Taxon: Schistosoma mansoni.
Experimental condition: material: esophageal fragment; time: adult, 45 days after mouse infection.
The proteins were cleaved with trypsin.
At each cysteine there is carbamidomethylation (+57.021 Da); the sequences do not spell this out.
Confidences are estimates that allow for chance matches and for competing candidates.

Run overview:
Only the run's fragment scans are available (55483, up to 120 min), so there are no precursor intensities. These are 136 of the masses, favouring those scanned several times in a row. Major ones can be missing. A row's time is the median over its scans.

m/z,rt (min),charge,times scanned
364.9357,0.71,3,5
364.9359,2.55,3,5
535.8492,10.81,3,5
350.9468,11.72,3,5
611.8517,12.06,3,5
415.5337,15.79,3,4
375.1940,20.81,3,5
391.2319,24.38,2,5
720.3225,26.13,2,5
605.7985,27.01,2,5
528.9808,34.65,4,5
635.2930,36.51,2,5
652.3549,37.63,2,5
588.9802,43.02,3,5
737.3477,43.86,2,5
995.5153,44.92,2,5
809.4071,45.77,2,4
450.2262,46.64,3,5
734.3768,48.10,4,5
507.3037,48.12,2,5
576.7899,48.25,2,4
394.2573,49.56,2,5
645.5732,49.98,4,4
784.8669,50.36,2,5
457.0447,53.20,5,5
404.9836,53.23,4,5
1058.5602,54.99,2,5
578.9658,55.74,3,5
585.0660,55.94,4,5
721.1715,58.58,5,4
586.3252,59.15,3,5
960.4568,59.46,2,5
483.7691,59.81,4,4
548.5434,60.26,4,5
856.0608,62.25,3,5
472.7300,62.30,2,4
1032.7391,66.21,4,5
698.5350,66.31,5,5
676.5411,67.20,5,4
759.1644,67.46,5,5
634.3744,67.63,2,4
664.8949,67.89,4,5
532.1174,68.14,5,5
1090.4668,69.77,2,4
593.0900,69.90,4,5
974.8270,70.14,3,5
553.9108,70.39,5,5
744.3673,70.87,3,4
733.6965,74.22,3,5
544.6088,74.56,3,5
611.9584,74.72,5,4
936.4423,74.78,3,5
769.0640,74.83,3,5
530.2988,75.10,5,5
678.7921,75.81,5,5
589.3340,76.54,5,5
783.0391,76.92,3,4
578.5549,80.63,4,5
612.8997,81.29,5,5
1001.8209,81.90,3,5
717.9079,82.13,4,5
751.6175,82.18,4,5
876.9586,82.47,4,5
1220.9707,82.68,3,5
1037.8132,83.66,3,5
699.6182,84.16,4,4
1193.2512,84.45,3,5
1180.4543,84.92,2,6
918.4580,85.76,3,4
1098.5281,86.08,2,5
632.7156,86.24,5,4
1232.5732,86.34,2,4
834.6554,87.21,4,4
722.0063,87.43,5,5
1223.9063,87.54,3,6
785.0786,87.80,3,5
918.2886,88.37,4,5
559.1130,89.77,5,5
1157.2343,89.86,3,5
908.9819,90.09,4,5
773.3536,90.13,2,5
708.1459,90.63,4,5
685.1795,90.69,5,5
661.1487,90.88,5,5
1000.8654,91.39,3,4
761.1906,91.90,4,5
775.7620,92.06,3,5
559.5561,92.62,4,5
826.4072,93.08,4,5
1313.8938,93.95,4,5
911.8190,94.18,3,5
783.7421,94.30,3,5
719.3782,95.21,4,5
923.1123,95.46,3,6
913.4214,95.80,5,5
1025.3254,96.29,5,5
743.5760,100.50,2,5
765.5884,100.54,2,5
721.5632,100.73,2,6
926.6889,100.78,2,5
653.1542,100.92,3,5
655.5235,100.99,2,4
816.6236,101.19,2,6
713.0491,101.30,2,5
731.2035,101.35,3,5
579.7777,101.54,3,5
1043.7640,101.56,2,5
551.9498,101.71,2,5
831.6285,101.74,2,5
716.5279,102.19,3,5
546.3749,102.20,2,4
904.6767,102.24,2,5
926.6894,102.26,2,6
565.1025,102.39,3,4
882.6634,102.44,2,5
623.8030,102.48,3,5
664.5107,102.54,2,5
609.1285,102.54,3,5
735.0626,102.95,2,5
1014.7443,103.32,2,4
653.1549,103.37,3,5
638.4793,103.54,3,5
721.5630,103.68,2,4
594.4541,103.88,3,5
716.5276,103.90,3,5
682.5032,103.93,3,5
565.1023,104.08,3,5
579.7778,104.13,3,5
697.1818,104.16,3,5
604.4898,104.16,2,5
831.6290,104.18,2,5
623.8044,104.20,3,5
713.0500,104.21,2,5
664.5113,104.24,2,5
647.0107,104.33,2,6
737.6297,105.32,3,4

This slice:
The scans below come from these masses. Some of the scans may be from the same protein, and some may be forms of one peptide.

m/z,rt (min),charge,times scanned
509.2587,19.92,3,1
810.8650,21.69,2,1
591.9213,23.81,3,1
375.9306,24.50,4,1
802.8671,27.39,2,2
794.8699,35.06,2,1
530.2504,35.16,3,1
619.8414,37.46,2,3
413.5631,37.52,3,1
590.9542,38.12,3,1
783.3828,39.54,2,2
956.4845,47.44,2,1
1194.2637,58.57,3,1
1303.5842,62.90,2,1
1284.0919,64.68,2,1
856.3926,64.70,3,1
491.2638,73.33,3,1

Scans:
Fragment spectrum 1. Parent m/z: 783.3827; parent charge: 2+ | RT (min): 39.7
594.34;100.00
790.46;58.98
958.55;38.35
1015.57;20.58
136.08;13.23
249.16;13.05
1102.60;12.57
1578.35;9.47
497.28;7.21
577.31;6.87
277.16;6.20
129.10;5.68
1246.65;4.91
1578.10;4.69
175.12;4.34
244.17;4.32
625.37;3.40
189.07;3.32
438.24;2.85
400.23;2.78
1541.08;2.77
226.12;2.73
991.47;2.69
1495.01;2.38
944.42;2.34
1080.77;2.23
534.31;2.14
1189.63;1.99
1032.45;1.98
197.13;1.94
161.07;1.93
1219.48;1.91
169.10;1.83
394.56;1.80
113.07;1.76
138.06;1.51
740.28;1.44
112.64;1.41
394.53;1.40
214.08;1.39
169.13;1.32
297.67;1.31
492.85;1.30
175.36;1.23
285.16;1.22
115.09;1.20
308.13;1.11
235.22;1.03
Fragment matches:
ion	m/z
a2	161.07
int PA	169.10
int PV-CO	169.13
y1	175.12
b2	189.07
int PV	197.13
int GPA	226.12
y4	400.23
y5	497.28
y6-NH3	577.31
y6	594.34
y8	790.46
y10	958.55
y11	1015.57
y12	1102.60
y13	1189.63
y14	1246.65
Best match: GMMGSSGPAPVPPPAGR
Assignment confidence: almost certain
Other candidates: none
Source protein: KH domain-containing protein (A0A5K4F190)

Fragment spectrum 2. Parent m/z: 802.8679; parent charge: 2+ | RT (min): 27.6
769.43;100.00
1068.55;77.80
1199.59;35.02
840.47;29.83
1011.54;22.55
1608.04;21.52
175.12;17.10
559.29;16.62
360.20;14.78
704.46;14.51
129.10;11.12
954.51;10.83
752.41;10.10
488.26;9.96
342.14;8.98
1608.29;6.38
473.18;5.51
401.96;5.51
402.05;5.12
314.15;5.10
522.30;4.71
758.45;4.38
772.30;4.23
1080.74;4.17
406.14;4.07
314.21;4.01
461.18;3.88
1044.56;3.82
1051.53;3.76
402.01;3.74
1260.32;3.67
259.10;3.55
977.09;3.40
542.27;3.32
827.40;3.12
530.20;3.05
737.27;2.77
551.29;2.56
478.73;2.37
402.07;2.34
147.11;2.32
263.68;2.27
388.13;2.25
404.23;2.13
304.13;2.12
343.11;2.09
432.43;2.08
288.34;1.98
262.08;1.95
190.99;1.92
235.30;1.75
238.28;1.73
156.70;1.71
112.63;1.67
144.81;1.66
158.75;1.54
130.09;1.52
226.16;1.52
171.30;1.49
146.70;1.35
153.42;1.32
Fragment matches:
ion	m/z
y1	175.12
b4	259.10
int GGM(ox)	262.08
int QGQ	314.15
b5-CH4SO	342.14
y3	360.20
b5-H2O	388.13
b5	406.14
b6-CH4SO	473.18
y4	488.26
b7-CH4SO	530.20
y5-NH3	542.27
y5	559.29
y7-NH3	752.41
y7	769.43
b10-CH4SO	772.30
y8	840.47
y9	954.51
y10	1011.54
y11-NH3	1051.53
y11	1068.55
y12	1199.59
Best match: SGGGM(ox)MGGNAPLAQGQR
Assignment confidence: almost certain
Other candidates: none
Source protein: KH domain-containing protein (A0A5K4F190)

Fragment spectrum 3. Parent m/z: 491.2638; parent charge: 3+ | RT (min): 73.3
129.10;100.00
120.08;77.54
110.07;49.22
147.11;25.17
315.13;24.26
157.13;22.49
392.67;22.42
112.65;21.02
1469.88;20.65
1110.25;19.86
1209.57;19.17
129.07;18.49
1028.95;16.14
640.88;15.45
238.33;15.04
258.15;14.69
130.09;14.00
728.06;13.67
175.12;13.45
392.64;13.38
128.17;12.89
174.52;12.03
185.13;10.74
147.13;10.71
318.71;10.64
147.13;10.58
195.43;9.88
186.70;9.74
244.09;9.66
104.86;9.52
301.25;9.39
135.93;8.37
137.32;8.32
Fragment matches: nothing assigned
Best match: unassigned

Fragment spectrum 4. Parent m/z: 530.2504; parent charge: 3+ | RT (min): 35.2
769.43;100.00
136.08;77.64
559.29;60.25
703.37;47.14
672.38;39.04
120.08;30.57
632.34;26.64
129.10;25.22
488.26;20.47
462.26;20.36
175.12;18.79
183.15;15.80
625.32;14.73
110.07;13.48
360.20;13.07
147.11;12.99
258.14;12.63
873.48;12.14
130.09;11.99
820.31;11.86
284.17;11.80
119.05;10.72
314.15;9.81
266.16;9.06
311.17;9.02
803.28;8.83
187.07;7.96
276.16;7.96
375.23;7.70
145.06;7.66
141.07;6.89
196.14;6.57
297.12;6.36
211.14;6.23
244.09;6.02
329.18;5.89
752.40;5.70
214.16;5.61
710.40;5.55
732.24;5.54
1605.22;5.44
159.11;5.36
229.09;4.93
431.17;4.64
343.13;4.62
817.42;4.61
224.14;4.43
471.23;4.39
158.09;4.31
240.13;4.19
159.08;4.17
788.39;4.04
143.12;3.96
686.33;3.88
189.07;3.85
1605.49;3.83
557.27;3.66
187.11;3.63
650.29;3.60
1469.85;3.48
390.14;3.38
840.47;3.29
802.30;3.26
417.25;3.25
Against scan 2, this peptide measures about 15.99 Da lighter. The peaks in common include that scan's y1, y3, y4, y5, y7 and y8. Moved by the same mass: that scan's b5 to 390.14.
Fragment matches:
ion	m/z
b2	145.06
y1-NH3	158.09
y1	175.12
int GGN	229.09
int QGQ	314.15
y3	360.20
b5	390.14
y4-NH3	471.23
y4	488.26
y5	559.29
y6	672.38
b9-NH3	732.24
y7-NH3	752.40
y7	769.43
b10-H2O	802.30
b10-NH3	803.28
b10	820.31
y8	840.47
Best match: SGGGMMGGNAPLAQGQR
Assignment confidence: almost certain
Other candidates: none
Source protein: KH domain-containing protein (A0A5K4F190)
Probable second peptide in the scan: KHHMMGETDEEYYSVEK/4 at m/z 528.98, with y1 147.11, b2 266.16, y2 276.16, y3 375.23, y4 462.26, y5 625.32, y6 788.39

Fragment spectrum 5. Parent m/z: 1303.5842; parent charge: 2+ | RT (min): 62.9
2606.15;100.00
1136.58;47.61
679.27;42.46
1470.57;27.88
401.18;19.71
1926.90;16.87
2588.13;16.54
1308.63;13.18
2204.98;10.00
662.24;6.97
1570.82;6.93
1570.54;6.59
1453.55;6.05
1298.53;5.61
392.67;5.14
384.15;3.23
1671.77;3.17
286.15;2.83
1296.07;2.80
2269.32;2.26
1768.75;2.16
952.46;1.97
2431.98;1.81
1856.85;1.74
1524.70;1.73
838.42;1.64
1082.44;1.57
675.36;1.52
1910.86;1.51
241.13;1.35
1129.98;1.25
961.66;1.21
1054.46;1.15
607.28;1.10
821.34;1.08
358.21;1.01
Fragment matches:
ion	m/z
b2	286.15
y3-NH3	358.21
b3-NH3	384.15
b3	401.18
b5-NH3	662.24
y6	675.36
b5	679.27
b7	821.34
y7	838.42
y8	952.46
a9	1054.46
b9	1082.44
y10	1136.58
b11	1298.53
y12	1308.63
b13-NH3	1453.55
b13	1470.57
y14	1524.70
y15	1671.77
b16	1768.75
y17	1856.85
y18-NH3	1910.86
p	2606.15
Best match: REDYDAANFSEGDALNYGGWLSR
Assignment confidence: almost certain
Other candidates: none
Source protein: KH domain-containing protein (A0A5K4F190)

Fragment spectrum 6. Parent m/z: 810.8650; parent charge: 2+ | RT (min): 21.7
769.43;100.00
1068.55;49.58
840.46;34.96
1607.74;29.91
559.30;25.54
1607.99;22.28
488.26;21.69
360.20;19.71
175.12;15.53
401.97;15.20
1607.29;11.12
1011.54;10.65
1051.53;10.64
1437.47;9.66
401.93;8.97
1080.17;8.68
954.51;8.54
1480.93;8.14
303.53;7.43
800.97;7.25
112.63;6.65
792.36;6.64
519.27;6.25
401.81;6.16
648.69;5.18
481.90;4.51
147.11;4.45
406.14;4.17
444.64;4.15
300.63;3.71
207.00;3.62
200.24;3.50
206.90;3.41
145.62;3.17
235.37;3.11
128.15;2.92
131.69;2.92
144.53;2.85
Compared with scan 2, the neutral mass is about 15.99 Da heavier. Shared peaks include that scan's y3, y4, y5, y7, y8, y9, y10 and y11.
Fragment matches:
ion	m/z
y1	175.12
y3	360.20
b5	406.14
y4	488.26
y5	559.30
y7	769.43
y8	840.46
y9	954.51
y10	1011.54
y11-NH3	1051.53
y11	1068.55
Best match: SGGGM(ox)M(ox)GGNAPLAQGQR
Assignment confidence: almost certain
Other candidates: none
Source protein: KH domain-containing protein (A0A5K4F190)

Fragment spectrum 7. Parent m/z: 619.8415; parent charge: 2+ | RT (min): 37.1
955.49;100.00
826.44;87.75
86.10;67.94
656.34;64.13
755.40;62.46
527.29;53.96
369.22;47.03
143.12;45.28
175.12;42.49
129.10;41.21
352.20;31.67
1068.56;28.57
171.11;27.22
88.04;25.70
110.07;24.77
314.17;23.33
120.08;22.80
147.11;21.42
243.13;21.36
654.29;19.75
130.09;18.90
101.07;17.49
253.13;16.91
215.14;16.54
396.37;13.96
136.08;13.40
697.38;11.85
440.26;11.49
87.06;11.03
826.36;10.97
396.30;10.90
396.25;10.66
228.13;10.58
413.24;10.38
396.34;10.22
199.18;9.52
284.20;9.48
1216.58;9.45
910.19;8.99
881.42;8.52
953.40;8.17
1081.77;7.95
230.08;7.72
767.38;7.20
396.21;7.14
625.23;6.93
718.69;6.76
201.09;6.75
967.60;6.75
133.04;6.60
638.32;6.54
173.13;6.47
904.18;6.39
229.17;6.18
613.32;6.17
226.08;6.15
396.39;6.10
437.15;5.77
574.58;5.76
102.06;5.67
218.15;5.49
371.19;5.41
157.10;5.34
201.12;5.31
Fragment matches:
ion	m/z
immonium L/I	86.10
immonium E	102.06
a2	143.12
b2	171.11
y1	175.12
int EA	201.09
int IE-CO	215.14
int IE	243.13
b3	284.20
int IEA	314.17
y3-NH3	352.20
y3	369.22
b4	413.24
y4	440.26
y5	527.29
y6-H2O	638.32
y6	656.34
y7	755.40
y8	826.44
y9	955.49
y10	1068.56
Best match: AVIEAVESAPPR
Assignment confidence: almost certain
Other candidates: none
Source protein: KH domain-containing protein (A0A5K4F190)

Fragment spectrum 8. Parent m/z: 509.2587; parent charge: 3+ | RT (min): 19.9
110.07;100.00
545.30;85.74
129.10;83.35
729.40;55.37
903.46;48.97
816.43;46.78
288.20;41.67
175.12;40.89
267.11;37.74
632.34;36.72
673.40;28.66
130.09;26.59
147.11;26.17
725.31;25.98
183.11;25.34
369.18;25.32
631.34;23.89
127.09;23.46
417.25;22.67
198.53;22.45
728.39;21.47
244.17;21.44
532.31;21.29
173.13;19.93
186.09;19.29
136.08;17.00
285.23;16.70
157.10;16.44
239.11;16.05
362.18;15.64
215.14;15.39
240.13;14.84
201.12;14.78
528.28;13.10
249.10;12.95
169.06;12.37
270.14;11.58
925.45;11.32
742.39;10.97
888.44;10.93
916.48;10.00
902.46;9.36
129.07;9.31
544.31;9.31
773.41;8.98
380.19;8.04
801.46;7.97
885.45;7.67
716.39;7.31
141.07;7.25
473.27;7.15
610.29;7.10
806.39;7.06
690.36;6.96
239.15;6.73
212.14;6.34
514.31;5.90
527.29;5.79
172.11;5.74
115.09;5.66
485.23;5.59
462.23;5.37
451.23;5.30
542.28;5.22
Fragment matches:
ion	m/z
immonium H	110.07
y1	175.12
a2	239.11
b2-H2O	249.10
b2	267.11
y2	288.20
b3-H2O	362.18
b3	380.19
y3	417.25
y4-H2O	527.29
y4-NH3	528.28
y4	545.30
b5	610.29
y5	673.40
b6	725.31
y6	801.46
y7	916.48
Best match: HELTEDQKQEIR
Assignment confidence: almost certain
Other candidates: none
Source protein: Centrin-related (A0A3Q0KMH4)
Probable second peptide in the scan: ISSPSATQPK/2 at m/z 508.28, with y1 147.11, b2 201.12, y2 244.17, y4 473.27, y5 544.31, y6 631.34, y7 728.39, y9 902.46

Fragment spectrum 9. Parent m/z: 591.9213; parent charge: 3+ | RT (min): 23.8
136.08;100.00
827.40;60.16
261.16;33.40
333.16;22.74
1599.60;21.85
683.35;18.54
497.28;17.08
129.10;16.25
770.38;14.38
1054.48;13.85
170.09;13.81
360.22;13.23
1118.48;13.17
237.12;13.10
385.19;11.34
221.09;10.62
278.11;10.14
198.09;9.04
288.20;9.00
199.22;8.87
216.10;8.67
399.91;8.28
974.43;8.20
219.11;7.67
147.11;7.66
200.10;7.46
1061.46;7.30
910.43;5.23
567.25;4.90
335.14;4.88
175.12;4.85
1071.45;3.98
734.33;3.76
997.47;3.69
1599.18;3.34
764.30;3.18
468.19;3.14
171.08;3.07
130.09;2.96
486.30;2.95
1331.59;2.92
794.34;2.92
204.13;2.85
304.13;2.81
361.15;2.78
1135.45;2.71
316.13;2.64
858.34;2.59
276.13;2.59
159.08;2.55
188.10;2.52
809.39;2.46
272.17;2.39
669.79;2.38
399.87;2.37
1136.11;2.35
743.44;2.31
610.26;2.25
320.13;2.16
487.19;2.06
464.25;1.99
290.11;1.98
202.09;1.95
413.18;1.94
Fragment matches:
ion	m/z
y1-H2O	129.10
y1-NH3	130.09
immonium Y	136.08
y1	147.11
int GT	159.08
a3	188.10
b3-H2O	198.09
y2	204.13
b3	216.10
int YG	221.09
y3	261.16
int YGG	278.11
int GGYG	335.14
y4	360.22
b4-H2O	361.15
y5	497.28
y14 2+	669.79
y7	683.35
y8	770.38
y9-H2O	809.39
y9	827.40
y10-CH4SO	910.43
y10	974.43
y11-CH4SO	997.47
y12-CH4SO	1054.48
y11	1061.46
y12	1118.48
Best match: GGTYGGYGSM(ox)GSGEHVGGK
Assignment confidence: almost certain
Other candidates: none
Source protein: KH domain-containing protein (A0A5K4F190)

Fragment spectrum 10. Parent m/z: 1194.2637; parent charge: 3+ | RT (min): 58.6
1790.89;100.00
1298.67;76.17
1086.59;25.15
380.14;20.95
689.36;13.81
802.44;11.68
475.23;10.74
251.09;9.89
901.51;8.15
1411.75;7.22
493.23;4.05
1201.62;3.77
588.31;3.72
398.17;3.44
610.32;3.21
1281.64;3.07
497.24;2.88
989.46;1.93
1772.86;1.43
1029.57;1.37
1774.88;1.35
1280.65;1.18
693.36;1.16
Fragment matches: nothing assigned
Best match: unknown

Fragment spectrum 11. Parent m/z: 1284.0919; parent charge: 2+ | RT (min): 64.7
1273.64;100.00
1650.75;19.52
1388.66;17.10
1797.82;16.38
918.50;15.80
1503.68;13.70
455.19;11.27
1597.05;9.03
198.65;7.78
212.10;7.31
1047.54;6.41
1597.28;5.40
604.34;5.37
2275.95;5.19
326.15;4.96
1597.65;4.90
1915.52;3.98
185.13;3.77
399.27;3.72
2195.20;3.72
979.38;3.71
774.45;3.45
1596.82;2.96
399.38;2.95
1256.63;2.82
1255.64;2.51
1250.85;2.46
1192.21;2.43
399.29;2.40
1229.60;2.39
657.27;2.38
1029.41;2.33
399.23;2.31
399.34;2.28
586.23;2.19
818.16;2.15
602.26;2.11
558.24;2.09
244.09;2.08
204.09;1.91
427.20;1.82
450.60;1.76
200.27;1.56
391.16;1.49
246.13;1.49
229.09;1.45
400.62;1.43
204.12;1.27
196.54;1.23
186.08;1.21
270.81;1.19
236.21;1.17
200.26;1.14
Fragment matches:
ion	m/z
b2	185.13
int PN	212.10
int NN	229.09
int NE	244.09
int PNN	326.15
int NEF	391.16
int PNNE	455.19
int PNNEF	602.26
y6	604.34
y8	774.45
y10	918.50
y11	1047.54
y13-H2O	1255.64
y13-H2O 13C	1256.63
y13	1273.64
y14	1388.66
y15	1503.68
y16	1650.75
y17	1797.82
Best match: AIMPNNEFFDDPEEGSGLGGTTLR
Assignment confidence: highly likely
Other candidates: none
Source protein: Histone deacetylase (HDAC1, A5H658)

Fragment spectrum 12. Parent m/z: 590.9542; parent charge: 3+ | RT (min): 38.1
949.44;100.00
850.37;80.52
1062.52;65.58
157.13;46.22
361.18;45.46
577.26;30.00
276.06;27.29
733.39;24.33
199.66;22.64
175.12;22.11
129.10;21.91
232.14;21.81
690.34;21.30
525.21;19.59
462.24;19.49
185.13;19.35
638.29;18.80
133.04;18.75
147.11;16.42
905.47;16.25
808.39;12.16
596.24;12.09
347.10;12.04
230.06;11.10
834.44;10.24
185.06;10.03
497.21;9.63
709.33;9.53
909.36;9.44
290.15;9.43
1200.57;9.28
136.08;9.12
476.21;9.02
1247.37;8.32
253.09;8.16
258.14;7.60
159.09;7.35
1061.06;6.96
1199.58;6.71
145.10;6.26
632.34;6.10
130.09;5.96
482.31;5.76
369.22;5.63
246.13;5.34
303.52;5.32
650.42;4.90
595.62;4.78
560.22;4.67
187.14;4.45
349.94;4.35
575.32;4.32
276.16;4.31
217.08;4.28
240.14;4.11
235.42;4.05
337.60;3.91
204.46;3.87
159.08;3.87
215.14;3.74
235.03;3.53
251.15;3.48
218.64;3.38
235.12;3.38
Fragment matches:
ion	m/z
immonium C(cam)	133.04
a2	157.13
int AS	159.08
y1	175.12
b2	185.13
int LT-CO	187.14
int LT	215.14
int TD	217.08
y2	232.14
int HL	251.15
int DH	253.09
y3	361.18
y4	476.21
y5	577.26
y6	690.34
b7	709.33
y7	850.37
y8	949.44
y9	1062.52
y10	1199.58
Best match: IASGQDHLVCLTDEGR
Assignment confidence: almost certain
Other candidates: none
Source protein: Regulator of chromosome condensation, putative (G4LZG8)

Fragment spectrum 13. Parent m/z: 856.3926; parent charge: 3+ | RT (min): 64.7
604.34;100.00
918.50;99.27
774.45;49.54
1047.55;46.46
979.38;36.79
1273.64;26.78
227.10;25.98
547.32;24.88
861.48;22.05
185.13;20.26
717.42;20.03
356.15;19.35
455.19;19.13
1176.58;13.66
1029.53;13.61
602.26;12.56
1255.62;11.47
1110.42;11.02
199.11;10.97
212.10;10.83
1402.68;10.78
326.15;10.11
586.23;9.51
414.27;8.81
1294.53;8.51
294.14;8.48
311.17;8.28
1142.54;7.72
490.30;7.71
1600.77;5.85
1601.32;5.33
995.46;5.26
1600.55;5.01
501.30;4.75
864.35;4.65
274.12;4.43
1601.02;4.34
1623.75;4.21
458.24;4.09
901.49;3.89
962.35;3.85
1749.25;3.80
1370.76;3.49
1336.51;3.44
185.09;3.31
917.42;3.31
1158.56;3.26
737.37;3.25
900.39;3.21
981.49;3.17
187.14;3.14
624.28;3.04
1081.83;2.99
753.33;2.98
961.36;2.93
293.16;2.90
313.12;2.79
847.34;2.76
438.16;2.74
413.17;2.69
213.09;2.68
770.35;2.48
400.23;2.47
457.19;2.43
The same neutral mass as scan 11, at another charge and at about the same time. Recurring here: that scan's b2, y6, y8, y10, y11 and y13.
Fragment matches:
ion	m/z
int DP-CO	185.09
b2	185.13
int PE-CO	199.11
int DP	213.09
int PE	227.10
int PNN	326.15
int PEE	356.15
int PEEG	413.17
int PNNE	455.19
int MPNN	457.19
y4	490.30
y5	547.32
int PNNEF	602.26
y6	604.34
b6-NH3	624.28
y7	717.42
b7-NH3	753.33
b7	770.35
y8	774.45
y9	861.48
b8-NH3	900.39
y10-NH3	901.49
b8	917.42
y10	918.50
y11-H2O	1029.53
y11	1047.55
y12-H2O	1158.56
y12	1176.58
y13-H2O	1255.62
y13	1273.64
b11	1294.53
Best match: AIMPNNEFFDDPEEGSGLGGTTLR
Assignment confidence: almost certain
Other candidates: none
Source protein: Histone deacetylase (HDAC1, A5H658)
Probable second peptide in the scan: NPVFLFYSEDSPGIK/2 at m/z 856.93, with b2 212.10, b3 311.17, y4 414.27, b4 458.24, y5 501.30, y9 995.46, y10 1142.54

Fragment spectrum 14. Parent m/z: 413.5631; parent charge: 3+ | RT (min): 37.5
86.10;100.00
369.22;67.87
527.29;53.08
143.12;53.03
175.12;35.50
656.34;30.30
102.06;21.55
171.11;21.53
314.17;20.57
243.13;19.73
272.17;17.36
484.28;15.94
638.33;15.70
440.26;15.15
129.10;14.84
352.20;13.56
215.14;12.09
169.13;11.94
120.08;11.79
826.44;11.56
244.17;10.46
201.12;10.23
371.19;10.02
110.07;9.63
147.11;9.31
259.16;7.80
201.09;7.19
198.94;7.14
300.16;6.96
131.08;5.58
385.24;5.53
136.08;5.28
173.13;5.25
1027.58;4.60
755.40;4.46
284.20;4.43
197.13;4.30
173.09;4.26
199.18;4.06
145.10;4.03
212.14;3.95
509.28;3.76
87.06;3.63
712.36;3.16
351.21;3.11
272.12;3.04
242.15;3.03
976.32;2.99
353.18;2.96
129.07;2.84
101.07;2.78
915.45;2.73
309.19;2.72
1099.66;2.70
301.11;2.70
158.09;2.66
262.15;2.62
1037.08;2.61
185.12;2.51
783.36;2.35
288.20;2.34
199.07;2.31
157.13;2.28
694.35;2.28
Same neutral mass as scan 7, at another charge and at about the same time. Shared peaks include scan 7's b3, y1, y3, y4, y5, y6, y7 and y8.
Fragment matches:
ion	m/z
immonium L/I	86.10
immonium E	102.06
a2	143.12
y1-NH3	158.09
b2	171.11
int EA-CO	173.09
y1	175.12
y3 2+	185.12
int EA	201.09
int IE-CO	215.14
int IE	243.13
y2	272.17
b3	284.20
int EAV	300.16
int IEA	314.17
y3-H2O	351.21
y3-NH3	352.20
int SAPP	353.18
y3	369.22
y4	440.26
b5	484.28
y5-H2O	509.28
y5	527.29
y6-H2O	638.33
y6	656.34
y7	755.40
y8	826.44
Best match: AVIEAVESAPPR
Assignment confidence: almost certain
Other candidates: none
Source protein: KH domain-containing protein (A0A5K4F190)

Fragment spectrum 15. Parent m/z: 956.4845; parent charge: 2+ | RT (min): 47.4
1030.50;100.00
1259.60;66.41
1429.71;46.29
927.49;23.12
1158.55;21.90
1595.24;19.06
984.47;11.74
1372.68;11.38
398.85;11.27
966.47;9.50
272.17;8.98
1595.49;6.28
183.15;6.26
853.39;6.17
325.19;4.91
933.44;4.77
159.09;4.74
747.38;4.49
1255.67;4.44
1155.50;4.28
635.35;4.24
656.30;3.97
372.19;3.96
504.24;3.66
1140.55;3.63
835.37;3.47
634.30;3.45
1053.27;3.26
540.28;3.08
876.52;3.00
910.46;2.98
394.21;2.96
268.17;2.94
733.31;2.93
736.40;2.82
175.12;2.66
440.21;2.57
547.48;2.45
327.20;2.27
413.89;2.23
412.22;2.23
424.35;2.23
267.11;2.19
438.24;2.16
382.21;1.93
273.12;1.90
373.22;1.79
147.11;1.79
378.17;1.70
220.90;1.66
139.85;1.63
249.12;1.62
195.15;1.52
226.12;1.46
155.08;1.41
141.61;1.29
Fragment matches:
ion	m/z
int GP	155.08
y1	175.12
int QP	226.12
int GPI	268.17
y2	272.17
b4	273.12
int GPIG	325.19
y3	373.22
b7	540.28
y5	634.30
b8-H2O	635.35
b9-H2O	736.40
y6	747.38
y8	933.44
y9	1030.50
y10-H2O	1140.55
y10	1158.55
y11	1259.60
y12	1372.68
y13	1429.71
Best match: GASGPIGLTQPGEICTTPR
Assignment confidence: almost certain
Other candidates: none
Source protein: Regulator of chromosome condensation, putative (G4LZG8)

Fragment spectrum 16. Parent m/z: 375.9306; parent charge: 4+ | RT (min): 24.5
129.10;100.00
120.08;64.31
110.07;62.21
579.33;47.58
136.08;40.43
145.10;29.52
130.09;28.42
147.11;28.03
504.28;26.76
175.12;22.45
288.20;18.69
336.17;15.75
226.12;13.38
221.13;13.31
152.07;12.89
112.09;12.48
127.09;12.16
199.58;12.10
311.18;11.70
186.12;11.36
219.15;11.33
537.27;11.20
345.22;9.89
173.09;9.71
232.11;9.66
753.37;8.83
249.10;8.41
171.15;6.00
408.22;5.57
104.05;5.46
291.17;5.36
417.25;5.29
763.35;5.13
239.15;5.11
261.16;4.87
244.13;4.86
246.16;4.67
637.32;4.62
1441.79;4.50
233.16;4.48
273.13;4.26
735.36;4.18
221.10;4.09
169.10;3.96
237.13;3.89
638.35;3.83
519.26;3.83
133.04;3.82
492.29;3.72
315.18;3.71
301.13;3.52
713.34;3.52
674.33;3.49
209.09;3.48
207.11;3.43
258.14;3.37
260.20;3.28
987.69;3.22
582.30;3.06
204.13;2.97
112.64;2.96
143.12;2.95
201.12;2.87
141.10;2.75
Fragment matches:
ion	m/z
immonium M	104.05
immonium H	110.07
immonium R-NH3	112.09
immonium F	120.08
y1-H2O	129.10
y1-NH3	130.09
y1	147.11
a2	186.12
y2-NH3	244.13
y2	261.16
y3	408.22
y4-H2O	519.26
y4	537.27
b5	582.30
y5	674.33
Best match: NVRPDNMHEFNK
Assignment confidence: almost certain
Other candidates: none
Source protein: Histone deacetylase (HDAC1, A5H658)

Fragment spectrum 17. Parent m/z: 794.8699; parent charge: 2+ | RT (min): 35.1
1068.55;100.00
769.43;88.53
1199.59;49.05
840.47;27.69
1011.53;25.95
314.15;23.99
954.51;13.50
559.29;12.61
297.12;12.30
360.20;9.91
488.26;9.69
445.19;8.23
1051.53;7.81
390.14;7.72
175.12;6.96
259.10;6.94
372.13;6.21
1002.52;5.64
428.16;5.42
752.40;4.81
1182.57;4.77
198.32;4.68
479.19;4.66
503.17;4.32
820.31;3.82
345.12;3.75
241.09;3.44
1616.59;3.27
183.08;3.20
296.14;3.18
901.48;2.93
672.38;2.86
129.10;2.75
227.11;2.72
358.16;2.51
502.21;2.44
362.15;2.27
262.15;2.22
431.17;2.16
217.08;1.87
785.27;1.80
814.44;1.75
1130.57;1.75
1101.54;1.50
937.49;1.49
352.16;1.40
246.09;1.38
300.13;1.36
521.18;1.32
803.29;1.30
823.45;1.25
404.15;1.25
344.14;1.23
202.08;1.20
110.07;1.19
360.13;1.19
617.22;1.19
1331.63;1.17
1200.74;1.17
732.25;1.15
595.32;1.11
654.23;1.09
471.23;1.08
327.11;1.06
Same neutral mass as scan 4, at another charge and at about the same time. The peaks in common include that scan's b10, y1, y3, y4, y5, y6, y7 and y8.
Fragment matches:
ion	m/z
y1	175.12
b3	202.08
b4-H2O	241.09
int GGM	246.09
b4	259.10
int GGNA	300.13
int QGQ	314.15
int MGGN	360.13
y3	360.20
a5	362.15
b5-H2O	372.13
b5	390.14
y4-NH3	471.23
y4	488.26
b6-H2O	503.17
b6	521.18
y5	559.29
int PLAQGQ	595.32
b8-H2O	617.22
y6	672.38
y7-NH3	752.40
y7	769.43
b10	820.31
y8-NH3	823.45
y8	840.47
y9-NH3	937.49
y9	954.51
y10	1011.53
y11-NH3	1051.53
y11	1068.55
y12-NH3	1182.57
y12	1199.59
Best match: SGGGMMGGNAPLAQGQR
Assignment confidence: almost certain
Other candidates: none
Source protein: KH domain-containing protein (A0A5K4F190)

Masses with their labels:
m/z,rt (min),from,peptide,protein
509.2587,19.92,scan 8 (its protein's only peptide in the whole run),HELTEDQKQEIR,Centrin-related (A0A3Q0KMH4) (rests on one peptide)
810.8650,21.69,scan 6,SGGGM(ox)M(ox)GGNAPLAQGQR,KH domain-containing protein (A0A5K4F190)
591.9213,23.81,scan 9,GGTYGGYGSM(ox)GSGEHVGGK,KH domain-containing protein (A0A5K4F190)
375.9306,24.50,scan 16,NVRPDNMHEFNK,HDAC1
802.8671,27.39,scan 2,SGGGM(ox)MGGNAPLAQGQR,KH domain-containing protein (A0A5K4F190)
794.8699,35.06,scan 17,SGGGMMGGNAPLAQGQR,KH domain-containing protein (A0A5K4F190)
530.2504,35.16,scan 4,SGGGMMGGNAPLAQGQR,KH domain-containing protein (A0A5K4F190)
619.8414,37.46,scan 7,AVIEAVESAPPR,KH domain-containing protein (A0A5K4F190)
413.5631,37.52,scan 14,AVIEAVESAPPR,KH domain-containing protein (A0A5K4F190)
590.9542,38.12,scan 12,IASGQDHLVCLTDEGR,"Regulator of chromosome condensation, putative (G4LZG8)"
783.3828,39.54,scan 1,GMMGSSGPAPVPPPAGR,KH domain-containing protein (A0A5K4F190)
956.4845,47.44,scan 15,GASGPIGLTQPGEICTTPR,"Regulator of chromosome condensation, putative (G4LZG8)"
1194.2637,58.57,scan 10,no label,-
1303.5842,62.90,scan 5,REDYDAANFSEGDALNYGGWLSR,KH domain-containing protein (A0A5K4F190)
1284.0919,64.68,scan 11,AIMPNNEFFDDPEEGSGLGGTTLR,HDAC1
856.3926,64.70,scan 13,AIMPNNEFFDDPEEGSGLGGTTLR,HDAC1
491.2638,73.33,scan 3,no label,-

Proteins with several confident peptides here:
- Scans 1, 2, 4, 5, 6, 7, 9, 14 and 17: 5 peptides of KH domain-containing protein (A0A5K4F190). These scans cover residues 197-208, 211-233, 307-340 and 426-444 of its 453 residues.
- Scans 11, 13 and 16: 2 peptides of Histone deacetylase (HDAC1, A5H658). These scans cover residues 76-87 and 414-437 of its 517 residues.
- Scans 12 and 15: 2 peptides of Regulator of chromosome condensation, putative (G4LZG8). These scans cover residues 217-235 and 278-293 of its 767 residues.